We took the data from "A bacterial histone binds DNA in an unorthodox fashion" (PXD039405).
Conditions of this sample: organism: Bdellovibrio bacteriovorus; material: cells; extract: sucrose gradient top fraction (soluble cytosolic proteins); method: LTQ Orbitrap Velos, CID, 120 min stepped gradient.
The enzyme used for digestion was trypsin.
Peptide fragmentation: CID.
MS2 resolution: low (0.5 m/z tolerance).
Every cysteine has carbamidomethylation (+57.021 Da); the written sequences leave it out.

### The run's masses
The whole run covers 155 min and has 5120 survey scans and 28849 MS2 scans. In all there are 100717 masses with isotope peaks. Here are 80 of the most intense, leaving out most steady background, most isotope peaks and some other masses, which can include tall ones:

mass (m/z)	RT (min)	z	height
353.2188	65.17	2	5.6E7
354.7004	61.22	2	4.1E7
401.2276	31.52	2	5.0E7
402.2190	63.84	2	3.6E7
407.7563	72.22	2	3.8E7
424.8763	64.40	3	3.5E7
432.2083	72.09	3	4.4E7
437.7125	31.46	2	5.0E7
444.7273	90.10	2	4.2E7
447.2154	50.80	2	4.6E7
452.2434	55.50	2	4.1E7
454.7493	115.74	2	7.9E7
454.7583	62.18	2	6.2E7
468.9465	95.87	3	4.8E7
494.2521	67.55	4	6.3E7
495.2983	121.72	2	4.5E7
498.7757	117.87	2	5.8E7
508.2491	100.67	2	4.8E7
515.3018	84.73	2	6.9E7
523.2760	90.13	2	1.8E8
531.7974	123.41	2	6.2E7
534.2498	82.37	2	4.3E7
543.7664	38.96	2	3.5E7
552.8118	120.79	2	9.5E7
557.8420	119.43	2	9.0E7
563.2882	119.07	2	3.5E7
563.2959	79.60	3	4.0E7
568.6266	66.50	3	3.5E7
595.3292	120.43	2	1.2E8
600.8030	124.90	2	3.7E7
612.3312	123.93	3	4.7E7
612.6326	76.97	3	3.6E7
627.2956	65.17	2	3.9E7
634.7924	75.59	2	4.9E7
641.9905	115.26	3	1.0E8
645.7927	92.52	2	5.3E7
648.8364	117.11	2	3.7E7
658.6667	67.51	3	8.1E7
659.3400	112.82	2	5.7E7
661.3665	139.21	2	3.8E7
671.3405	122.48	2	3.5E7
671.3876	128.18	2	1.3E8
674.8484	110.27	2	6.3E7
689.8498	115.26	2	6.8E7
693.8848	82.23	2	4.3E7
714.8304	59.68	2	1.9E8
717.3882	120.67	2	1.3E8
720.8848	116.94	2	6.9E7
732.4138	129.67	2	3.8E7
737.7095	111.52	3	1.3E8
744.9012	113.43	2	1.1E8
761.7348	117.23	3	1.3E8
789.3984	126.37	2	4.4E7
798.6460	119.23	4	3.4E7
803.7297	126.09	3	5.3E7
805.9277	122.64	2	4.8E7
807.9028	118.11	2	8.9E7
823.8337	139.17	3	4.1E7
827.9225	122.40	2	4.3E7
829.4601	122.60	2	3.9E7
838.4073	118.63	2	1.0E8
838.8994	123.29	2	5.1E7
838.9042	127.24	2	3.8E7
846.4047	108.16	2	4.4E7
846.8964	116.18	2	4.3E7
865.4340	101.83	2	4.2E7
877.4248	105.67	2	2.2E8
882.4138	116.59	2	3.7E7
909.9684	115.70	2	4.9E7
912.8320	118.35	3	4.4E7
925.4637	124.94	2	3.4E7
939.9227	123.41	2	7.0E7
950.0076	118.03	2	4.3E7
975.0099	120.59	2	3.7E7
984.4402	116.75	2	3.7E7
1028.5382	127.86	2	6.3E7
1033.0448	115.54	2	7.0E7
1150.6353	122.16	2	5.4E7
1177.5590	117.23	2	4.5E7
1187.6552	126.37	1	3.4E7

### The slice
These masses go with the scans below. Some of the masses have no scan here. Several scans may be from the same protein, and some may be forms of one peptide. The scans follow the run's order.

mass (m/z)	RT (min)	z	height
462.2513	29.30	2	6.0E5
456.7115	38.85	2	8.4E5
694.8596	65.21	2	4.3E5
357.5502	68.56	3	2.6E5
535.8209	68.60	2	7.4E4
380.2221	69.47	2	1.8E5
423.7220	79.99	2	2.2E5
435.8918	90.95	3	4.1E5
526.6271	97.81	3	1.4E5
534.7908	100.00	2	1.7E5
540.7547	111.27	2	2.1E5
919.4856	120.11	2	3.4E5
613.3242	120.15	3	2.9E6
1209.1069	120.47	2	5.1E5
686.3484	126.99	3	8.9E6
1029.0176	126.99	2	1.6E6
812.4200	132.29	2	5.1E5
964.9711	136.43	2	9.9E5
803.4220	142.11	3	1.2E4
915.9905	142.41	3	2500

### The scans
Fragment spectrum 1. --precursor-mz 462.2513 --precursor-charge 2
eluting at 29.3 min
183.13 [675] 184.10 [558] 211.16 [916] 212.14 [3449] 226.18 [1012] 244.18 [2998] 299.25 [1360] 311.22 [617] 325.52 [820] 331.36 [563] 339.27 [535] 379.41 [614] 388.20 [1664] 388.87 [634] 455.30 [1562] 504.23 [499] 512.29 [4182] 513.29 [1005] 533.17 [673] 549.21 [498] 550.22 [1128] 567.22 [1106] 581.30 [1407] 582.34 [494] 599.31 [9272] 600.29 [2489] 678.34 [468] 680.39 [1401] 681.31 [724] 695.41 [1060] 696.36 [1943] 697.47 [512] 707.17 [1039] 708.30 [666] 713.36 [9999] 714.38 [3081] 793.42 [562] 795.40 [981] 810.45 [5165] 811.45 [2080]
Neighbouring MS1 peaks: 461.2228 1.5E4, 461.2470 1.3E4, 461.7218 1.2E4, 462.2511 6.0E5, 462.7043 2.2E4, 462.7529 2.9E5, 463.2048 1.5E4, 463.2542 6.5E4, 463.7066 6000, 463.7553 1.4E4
Likeliest peptide: IPNSGPNPK
P(correct): 0.99
From: Glutamine synthetase (glnA, Q6MR33)
Fragment ions:
mz,ion
713.36,y7
599.31,y6
810.45,y8
512.29,y5
714.38,y7 isotope
244.18,y2
600.29,y6 isotope
811.45,y8 isotope
696.36,y7-NH3
455.30,y4
581.30,y6-H2O
680.39,b7
695.41,y7-H2O
226.18,y2-H2O
513.29,y5 isotope
211.16,b2
681.31,b7 isotope
183.13,a2
793.42,y8-NH3
697.47,y7-NH3 isotope
549.21,b6-NH3

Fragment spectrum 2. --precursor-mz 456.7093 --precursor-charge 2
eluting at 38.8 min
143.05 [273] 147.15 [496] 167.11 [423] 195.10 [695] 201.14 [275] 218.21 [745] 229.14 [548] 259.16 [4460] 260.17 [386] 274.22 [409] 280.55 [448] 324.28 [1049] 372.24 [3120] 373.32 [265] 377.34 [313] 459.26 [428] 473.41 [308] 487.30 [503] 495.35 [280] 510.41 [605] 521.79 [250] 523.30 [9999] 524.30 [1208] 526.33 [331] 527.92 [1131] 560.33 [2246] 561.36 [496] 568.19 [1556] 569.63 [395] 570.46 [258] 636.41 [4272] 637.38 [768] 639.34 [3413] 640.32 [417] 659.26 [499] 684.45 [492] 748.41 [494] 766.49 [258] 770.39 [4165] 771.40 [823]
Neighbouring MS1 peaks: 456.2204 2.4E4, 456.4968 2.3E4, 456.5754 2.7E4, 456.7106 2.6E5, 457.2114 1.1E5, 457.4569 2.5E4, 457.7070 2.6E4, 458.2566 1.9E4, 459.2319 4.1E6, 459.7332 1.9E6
Likeliest peptide: AAMAEYEK
P(correct): 0.75
Other candidates: EM(+15.99)ISSMAK 0.05
The fragments do not clearly separate these candidates.
From: Chemotaxis protein (mcp, Q6MIA9), if the peptide is right
Fragment ions under the best match:
mz,ion
259.16,y2-NH3
770.39,y6
639.34,y5
568.19,y4
771.40,y6 isotope
147.15,y1
748.41,b7-H2O
640.32,y5 isotope
274.22,b3
143.05,b2
766.49,b7

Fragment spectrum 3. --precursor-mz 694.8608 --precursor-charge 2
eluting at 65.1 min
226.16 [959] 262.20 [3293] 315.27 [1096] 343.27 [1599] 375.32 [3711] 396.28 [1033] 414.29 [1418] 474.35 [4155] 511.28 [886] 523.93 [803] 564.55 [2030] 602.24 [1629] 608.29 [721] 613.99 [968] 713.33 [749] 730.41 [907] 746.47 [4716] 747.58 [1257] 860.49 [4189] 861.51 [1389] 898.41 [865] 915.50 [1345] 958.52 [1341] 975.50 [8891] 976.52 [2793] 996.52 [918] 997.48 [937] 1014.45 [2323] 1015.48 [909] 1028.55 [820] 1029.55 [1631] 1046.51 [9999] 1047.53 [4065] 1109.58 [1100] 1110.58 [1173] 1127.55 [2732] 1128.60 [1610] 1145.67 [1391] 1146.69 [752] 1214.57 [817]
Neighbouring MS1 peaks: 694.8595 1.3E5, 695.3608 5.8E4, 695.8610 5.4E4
Likeliest peptide: GSVVADNSGQVLSR
P(correct): 0.99
From: Chemotaxis protein (mcp, Q6MIA9)
Fragment ions:
mz,ion
1046.51,y10
975.50,y9
746.47,y7
860.49,y8
474.35,y4
1047.53,y10 isotope
375.32,y3
262.20,y2
976.52,y9 isotope
1127.55,b12
1014.45,b11
1029.55,y10-NH3
343.27,b4
414.29,b5
1145.67,y11
861.51,y8 isotope
915.50,b10
958.52,y9-NH3
747.58,y7 isotope
1110.58,b12-NH3
1109.58,b12-H2O
315.27,a4
396.28,b5-H2O
613.99,y12-H2O++
226.16,b3-H2O
997.48,b11-NH3
996.52,b11-H2O
1015.48,b11 isotope
730.41,b8
511.28,b6-H2O
898.41,b10-NH3
1028.55,y10-H2O
1214.57,b13
523.93,y10++
1146.69,y11 isotope
713.33,b8-NH3

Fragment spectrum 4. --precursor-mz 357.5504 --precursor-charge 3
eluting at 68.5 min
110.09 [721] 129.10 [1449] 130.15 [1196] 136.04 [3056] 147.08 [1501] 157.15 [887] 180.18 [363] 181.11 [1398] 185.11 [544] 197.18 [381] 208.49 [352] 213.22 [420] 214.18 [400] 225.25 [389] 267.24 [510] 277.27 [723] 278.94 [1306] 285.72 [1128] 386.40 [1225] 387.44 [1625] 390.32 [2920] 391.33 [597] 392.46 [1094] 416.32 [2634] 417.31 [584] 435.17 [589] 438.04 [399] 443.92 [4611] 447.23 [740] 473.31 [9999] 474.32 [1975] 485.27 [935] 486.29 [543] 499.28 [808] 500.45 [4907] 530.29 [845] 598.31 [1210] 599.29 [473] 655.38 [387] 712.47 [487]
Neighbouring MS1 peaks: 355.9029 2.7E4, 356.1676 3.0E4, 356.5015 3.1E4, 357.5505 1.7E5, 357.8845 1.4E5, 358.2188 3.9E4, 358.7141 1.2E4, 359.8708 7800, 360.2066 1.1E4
Likeliest peptide: ALHYIGGVLK
P(correct): 0.99
From: Glutamine synthetase (glnA, Q6MR33)
Fragment ions:
mz,ion
473.31,y5
500.45,y9++
443.92,y8++
136.04,Y immonium
416.32,y4
474.32,y5 isotope
147.08,y1
129.10,y1-H2O
598.31,b5
485.27,b4
157.15,a2
110.09,H immonium
417.31,y4 isotope
185.11,b2
712.47,b7
599.29,b5 isotope
655.38,b6
180.18,y3++

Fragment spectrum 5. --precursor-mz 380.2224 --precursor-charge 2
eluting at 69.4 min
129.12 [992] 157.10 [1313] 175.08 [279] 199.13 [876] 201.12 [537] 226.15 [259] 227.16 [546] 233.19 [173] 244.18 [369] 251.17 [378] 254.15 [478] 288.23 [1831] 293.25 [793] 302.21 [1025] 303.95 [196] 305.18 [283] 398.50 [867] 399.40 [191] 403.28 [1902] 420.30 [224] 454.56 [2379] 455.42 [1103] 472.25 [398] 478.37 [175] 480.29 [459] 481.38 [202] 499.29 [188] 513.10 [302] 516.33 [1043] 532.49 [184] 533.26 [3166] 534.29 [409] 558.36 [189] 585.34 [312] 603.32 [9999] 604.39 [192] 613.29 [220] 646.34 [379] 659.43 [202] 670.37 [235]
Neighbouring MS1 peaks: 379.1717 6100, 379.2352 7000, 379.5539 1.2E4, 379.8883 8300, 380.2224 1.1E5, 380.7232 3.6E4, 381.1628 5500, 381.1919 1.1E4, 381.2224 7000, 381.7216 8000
Likeliest peptide: GVSLDIR
P(correct): 0.98
From: Lipoprotein-releasing system ATP-binding protein LolD (lolD, Q6MMY0)
Fragment ions:
mz,ion
603.32,y5
403.28,y3
288.23,y2
157.10,b2
516.33,y4
302.21,y5++
129.12,a2
227.16,b3-NH3
472.25,b5
244.18,b3
175.08,y1
226.15,b3-H2O
604.39,y5 isotope

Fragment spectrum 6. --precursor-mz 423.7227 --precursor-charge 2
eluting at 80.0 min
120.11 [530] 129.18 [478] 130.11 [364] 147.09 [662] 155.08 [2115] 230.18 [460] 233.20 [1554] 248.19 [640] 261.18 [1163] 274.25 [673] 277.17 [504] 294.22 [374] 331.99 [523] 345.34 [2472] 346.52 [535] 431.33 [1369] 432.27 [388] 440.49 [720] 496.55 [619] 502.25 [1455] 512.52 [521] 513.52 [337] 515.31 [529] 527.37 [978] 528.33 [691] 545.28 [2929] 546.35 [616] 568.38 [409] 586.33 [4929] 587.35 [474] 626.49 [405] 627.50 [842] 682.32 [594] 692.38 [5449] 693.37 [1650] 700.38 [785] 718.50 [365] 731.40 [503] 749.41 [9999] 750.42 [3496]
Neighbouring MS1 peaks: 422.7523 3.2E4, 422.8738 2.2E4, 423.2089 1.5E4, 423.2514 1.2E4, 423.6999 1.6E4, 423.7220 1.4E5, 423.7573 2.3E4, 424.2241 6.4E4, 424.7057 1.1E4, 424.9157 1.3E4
Likeliest peptide: PGFEAPTK
P(correct): 0.99
From: Glutamine synthetase (glnA, Q6MR33)
Fragment ions:
mz,ion
749.41,y7
692.38,y6
750.42,y7 isotope
545.28,y5
345.34,y3
155.08,b2
693.37,y6 isotope
502.25,b5
431.33,b4
527.37,y5-H2O
700.38,b7
274.25,a3
147.09,y1
248.19,y2
546.35,y5 isotope
682.32,b7-H2O
120.11,F immonium
731.40,y7-H2O
129.18,y1-H2O
230.18,y2-H2O
432.27,b4 isotope

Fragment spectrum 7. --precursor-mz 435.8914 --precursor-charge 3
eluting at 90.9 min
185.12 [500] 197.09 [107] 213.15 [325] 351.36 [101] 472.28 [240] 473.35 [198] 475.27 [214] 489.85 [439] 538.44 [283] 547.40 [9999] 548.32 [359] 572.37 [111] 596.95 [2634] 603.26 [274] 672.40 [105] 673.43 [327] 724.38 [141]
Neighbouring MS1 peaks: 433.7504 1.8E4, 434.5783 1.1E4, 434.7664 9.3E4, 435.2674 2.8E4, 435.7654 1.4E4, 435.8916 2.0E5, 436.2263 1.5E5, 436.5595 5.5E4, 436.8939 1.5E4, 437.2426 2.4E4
Likeliest peptide: IVDDLFQYHR
P(correct): 0.99
From: Penicillin-binding protein (Bd0141, Q6MRE6)
Fragment ions:
mz,ion
547.40,y8++
596.95,y9++
185.12,a2
489.85,y7++
213.15,b2
603.26,y4
475.27,y3

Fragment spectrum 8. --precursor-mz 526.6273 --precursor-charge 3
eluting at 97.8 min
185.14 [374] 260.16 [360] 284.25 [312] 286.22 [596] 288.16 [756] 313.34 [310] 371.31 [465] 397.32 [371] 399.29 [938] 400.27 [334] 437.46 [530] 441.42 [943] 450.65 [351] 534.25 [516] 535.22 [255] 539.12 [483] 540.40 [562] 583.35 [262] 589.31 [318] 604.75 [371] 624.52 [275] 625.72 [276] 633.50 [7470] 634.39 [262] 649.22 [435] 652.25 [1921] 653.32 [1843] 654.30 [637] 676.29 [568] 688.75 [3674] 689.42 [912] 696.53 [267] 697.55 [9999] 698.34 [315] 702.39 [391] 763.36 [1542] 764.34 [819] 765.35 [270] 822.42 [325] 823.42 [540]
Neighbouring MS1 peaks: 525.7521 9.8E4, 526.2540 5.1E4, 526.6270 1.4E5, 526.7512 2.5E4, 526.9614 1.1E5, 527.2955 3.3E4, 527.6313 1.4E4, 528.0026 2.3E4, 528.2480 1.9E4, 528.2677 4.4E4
Likeliest peptide: ALQGEVVGQILEGHK
P(correct): 0.99
From: Cation efflux system protein, AcrB/AcrD/AcrF family protein (Bd2226, Q6ML00)
Fragment ions:
mz,ion
697.55,y13++
633.50,y12++
688.75,y13-H2O++ or y13-NH3++
441.42,y8++
540.40,y10++
185.14,b2
604.75,y11++
284.25,y2
313.34,b3
696.53,y6
583.35,y5

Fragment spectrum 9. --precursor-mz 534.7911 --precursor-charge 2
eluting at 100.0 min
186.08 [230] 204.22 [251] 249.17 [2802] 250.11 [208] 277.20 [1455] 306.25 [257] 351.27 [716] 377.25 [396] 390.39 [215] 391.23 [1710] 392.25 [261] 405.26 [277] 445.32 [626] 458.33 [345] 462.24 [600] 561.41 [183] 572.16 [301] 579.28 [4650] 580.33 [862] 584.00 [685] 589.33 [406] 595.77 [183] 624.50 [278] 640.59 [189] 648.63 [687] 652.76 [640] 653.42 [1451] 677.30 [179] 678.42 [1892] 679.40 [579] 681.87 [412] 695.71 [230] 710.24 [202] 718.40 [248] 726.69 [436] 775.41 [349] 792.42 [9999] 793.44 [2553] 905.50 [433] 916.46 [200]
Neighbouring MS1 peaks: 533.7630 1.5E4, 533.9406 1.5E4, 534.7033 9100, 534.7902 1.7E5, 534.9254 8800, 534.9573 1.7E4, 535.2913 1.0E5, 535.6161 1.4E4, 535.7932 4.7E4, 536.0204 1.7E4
Likeliest peptide: YLNVVEFGK
P(correct): 0.99
From: Penicillin-binding protein (Bd0141, Q6MRE6)
Fragment ions:
mz,ion
792.42,y7
579.28,y5
249.17,a2
793.44,y7 isotope
678.42,y6
391.23,b3
277.20,b2
580.33,y5 isotope
351.27,y3
679.40,y6 isotope
589.33,b5
775.41,y7-NH3
392.25,b3 isotope
204.22,y2
718.40,b6
186.08,y2-H2O

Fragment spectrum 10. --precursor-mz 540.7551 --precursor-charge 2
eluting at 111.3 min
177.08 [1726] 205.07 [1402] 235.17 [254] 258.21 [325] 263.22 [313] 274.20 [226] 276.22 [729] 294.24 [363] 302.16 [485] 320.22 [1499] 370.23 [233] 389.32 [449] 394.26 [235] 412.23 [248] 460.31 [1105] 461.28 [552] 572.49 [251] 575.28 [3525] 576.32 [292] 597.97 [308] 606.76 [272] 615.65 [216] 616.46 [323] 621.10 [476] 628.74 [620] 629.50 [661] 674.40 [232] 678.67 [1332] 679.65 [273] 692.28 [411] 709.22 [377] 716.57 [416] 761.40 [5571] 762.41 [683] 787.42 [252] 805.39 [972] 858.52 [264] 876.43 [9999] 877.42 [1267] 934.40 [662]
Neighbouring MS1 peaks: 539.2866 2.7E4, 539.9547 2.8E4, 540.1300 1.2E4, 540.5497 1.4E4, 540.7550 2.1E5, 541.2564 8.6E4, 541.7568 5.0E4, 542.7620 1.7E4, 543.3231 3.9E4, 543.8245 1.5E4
Likeliest peptide: GFDWDAIEK
P(correct): 0.99
From: Penicillin-binding protein (Bd0141, Q6MRE6)
Fragment ions:
mz,ion
876.43,y7
761.40,y6
575.28,y5
177.08,a2
320.22,b3
205.07,b2
877.42,y7 isotope
460.31,y4
805.39,b7
276.22,y2
762.41,y6 isotope
934.40,b8
302.16,b3-H2O
621.10,b5
389.32,y3
692.28,b6
258.21,y2-H2O
576.32,y5 isotope
787.42,b7-H2O
674.40,b6-H2O

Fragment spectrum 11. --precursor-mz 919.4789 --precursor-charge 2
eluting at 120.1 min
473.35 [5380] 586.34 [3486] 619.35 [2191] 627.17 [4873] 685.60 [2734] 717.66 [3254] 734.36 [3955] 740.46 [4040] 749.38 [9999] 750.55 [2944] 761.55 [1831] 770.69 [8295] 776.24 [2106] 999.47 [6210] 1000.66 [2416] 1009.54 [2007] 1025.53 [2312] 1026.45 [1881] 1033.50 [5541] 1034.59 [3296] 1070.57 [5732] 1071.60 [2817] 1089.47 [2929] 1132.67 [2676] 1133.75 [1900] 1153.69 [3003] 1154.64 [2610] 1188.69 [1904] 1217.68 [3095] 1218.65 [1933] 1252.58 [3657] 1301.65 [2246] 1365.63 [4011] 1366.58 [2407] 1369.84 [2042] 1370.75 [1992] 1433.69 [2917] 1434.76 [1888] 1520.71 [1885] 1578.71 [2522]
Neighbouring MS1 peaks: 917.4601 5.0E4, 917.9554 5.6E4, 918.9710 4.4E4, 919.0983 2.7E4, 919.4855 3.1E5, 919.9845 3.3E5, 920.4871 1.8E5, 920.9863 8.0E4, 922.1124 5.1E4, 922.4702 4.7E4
Compared with scan 4, this peptide measures about 767.31 Da heavier. The peaks in common include scan 4's y5. Moved by the same mass: scan 4's b4 to 1252.58 (b11 here), b5 to 1365.63 (b12 here).
Likeliest peptide: YAGLSEM(+15.99)ALHYIGGVLK
P(correct): 0.99
From: Glutamine synthetase (glnA, Q6MR33)
Fragment ions:
mz,ion
749.38,y7
999.47,y9
1070.57,y10
473.35,y5
740.46,b14++
1365.63,b12
1252.58,b11
586.34,y6
717.66,y13++
1217.68,y11
750.55,y7 isotope
1089.47,b10
1433.69,y13
1071.60,y10 isotope
1578.71,b15
1000.66,y9 isotope
1366.58,b12 isotope
1218.65,y11 isotope
1434.76,y13 isotope

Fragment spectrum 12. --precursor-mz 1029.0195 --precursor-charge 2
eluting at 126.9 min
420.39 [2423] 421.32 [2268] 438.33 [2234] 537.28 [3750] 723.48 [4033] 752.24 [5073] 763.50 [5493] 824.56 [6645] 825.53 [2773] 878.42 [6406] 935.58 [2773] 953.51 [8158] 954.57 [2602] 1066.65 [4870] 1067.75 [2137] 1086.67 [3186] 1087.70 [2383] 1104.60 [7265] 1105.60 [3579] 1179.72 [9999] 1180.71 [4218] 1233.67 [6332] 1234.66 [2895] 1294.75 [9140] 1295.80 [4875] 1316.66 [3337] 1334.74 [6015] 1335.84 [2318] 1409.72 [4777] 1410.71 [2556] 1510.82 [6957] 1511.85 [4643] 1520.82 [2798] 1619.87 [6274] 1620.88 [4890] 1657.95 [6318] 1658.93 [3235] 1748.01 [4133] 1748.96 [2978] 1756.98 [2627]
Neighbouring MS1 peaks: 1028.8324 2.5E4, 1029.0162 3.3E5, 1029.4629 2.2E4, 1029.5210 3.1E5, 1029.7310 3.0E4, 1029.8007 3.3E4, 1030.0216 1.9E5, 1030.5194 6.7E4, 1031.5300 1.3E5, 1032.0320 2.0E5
Likeliest peptide: KGDVFTDDLIETWVQYK
P(correct): 0.99
From: Glutamine synthetase (glnA, Q6MR33)
Fragment ions:
mz,ion
1179.72,y9
1294.75,y10
953.51,y7
1104.60,b10
1510.82,y12
824.56,y6
878.42,b8
1233.67,b11
1657.95,y13
1619.87,b14
1334.74,b12
763.50,b7
1620.88,b14 isotope
1295.80,y10 isotope
1066.65,y8
1409.72,y11
1511.85,y12 isotope
1180.71,y9 isotope
1748.01,b15
723.48,y5
537.28,y4
1105.60,b10 isotope
1658.93,y13 isotope
1086.67,b10-H2O
1748.96,b15 isotope
1234.66,b11 isotope
1520.82,b13
825.53,y6 isotope
935.58,y7-H2O
1756.98,y14
954.57,y7 isotope
1410.71,y11 isotope
420.39,y3-H2O
1087.70,b10-H2O isotope
1335.84,b12 isotope
438.33,y3
1067.75,y8 isotope

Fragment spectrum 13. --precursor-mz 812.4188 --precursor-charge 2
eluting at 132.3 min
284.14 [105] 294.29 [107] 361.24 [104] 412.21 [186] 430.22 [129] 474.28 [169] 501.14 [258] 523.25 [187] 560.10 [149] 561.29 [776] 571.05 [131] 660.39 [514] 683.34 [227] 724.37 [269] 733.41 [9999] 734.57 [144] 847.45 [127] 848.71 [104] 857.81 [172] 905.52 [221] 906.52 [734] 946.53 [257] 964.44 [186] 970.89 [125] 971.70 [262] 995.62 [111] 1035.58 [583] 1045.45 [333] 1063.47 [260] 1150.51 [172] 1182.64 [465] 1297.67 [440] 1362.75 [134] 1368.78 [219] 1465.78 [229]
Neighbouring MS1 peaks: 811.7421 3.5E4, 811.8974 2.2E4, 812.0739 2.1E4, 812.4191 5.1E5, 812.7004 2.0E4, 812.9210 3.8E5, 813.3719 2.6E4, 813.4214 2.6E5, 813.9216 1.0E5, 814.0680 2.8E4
Likeliest peptide: GTPADFEFVVSLVDK
P(correct): 0.99
From: Chemotaxis protein (mcp, Q6MIA9)
Fragment ions:
mz,ion
733.41,y13++
906.52,y8
1035.58,y9
660.39,y6
1182.64,y10
1297.67,y11
1045.45,b10-H2O
724.37,y13-H2O++
1063.47,b10
946.53,b9-H2O
1465.78,y13
1368.78,y12
964.44,b9
1150.51,b11
474.28,y4
1362.75,b13
361.24,y3

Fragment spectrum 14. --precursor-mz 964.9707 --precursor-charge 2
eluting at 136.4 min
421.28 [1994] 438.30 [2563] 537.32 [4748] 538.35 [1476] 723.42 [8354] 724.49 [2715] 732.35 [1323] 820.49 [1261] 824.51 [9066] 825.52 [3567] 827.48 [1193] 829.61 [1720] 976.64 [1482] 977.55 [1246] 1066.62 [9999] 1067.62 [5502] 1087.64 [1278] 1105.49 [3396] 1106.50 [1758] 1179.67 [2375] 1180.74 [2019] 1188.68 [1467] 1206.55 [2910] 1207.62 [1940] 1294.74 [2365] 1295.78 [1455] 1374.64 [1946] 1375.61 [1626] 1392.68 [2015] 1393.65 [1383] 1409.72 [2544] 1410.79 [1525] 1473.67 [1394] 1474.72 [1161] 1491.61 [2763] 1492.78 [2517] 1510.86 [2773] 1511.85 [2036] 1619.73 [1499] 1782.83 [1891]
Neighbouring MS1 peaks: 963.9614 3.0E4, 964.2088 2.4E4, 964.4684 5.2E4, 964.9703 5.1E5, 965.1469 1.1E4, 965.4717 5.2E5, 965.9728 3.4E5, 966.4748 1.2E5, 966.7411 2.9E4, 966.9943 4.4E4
Against scan 12, the neutral mass is about 128.10 Da lighter. Recurring here: that scan's y4, y5, y6, y8, y9, y10, y11 and y12. Moved by the same mass: scan 12's b10 to 976.64 (b9 here), b11 to 1105.49 (b10 here), b12 to 1206.55 (b11 here), b13 to 1392.68 (b12 here), b14 to 1491.61 (b13 here).
Likeliest peptide: GDVFTDDLIETWVQYK
P(correct): 0.99
From: Glutamine synthetase (glnA, Q6MR33)
Fragment ions:
mz,ion
1066.62,y8
824.51,y6
723.42,y5
1067.62,y8 isotope
537.32,y4
825.52,y6 isotope
1105.49,b10
1206.55,b11
1510.86,y12
1491.61,b13
724.49,y5 isotope
438.30,y3
1409.72,y11
1179.67,y9
1294.74,y10
1511.85,y12 isotope
1180.74,y9 isotope
1392.68,b12
421.28,y3-NH3
1374.64,b12-H2O
1207.62,b11 isotope
1782.83,b15
1106.50,b10 isotope
829.61,y13++
1375.61,b12-H2O isotope
1410.79,y11 isotope
1619.73,b14
976.64,b9
538.35,y4 isotope
1295.78,y10 isotope
1473.67,b13-H2O
1393.65,b12 isotope
732.35,b7-H2O
820.49,y13-H2O++
1474.72,b13-H2O isotope

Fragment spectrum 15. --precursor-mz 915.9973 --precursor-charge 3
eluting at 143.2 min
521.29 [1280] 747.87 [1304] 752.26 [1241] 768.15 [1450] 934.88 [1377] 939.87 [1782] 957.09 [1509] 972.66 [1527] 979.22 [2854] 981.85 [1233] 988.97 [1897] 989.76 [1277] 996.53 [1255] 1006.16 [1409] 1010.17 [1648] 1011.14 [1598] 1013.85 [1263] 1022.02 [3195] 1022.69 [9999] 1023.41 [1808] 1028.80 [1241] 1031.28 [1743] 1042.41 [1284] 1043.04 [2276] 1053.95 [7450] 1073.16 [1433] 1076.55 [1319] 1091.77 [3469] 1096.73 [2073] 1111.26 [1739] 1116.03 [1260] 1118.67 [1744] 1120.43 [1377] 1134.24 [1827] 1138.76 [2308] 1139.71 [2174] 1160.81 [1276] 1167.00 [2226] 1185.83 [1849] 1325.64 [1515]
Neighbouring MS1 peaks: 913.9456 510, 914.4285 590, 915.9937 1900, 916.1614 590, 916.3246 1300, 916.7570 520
Likeliest peptide: unidentified

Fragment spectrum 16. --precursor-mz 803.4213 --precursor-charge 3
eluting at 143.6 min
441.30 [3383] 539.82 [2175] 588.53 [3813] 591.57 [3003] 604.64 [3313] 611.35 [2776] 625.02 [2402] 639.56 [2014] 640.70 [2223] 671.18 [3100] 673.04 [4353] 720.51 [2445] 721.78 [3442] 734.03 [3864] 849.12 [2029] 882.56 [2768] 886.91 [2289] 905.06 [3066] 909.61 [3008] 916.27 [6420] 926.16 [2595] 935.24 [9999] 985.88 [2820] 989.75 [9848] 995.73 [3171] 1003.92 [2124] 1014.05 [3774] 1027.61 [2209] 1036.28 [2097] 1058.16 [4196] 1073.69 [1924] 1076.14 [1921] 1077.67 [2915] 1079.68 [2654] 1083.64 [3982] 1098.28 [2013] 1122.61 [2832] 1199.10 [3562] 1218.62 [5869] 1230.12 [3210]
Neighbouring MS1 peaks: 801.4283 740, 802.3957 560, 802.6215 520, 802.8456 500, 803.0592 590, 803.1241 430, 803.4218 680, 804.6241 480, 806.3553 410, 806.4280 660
Likeliest peptide: none found

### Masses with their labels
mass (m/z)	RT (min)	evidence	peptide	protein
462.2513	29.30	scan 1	IPNSGPNPK	glnA
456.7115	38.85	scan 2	AAMAEYEK (uncertain)	mcp, if the peptide is right
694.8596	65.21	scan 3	GSVVADNSGQVLSR	mcp
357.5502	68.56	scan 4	ALHYIGGVLK	glnA
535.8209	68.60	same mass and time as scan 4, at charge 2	ALHYIGGVLK	glnA
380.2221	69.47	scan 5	GVSLDIR	lolD
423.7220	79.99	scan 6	PGFEAPTK	glnA
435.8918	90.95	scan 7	IVDDLFQYHR	Penicillin-binding protein (Q6MRE6)
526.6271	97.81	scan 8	ALQGEVVGQILEGHK	Cation efflux system protein, AcrB/AcrD/AcrF family protein (Q6ML00)
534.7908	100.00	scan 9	YLNVVEFGK	Penicillin-binding protein (Q6MRE6)
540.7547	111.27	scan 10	GFDWDAIEK	Penicillin-binding protein (Q6MRE6)
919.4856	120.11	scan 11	YAGLSEM(+15.99)ALHYIGGVLK	glnA
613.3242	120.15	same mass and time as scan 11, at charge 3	YAGLSEM(+15.99)ALHYIGGVLK	glnA
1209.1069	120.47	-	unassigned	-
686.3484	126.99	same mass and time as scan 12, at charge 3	KGDVFTDDLIETWVQYK	glnA
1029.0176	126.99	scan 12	KGDVFTDDLIETWVQYK	glnA
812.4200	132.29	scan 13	GTPADFEFVVSLVDK	mcp
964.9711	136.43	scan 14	GDVFTDDLIETWVQYK	glnA
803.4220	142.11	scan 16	unassigned	-
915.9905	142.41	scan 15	unassigned	-

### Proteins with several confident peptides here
- Scans 1, 4, 6, 11, 12 and 14: 6 peptides of Glutamine synthetase (glnA, Q6MR33). These scans cover residues 287-303, 324-331, 345-353 and 431-447 of its 470 residues.
- Scans 3 and 13: 2 peptides of Chemotaxis protein (mcp, Q6MIA9). These scans cover residues 144-158 and 396-409 of its 487 residues. Scan 2 may belong here too.
- Scans 7, 9 and 10: 3 peptides of Penicillin-binding protein (Bd0141, Q6MRE6). These scans cover residues 80-88, 148-156 and 214-223 of its 277 residues.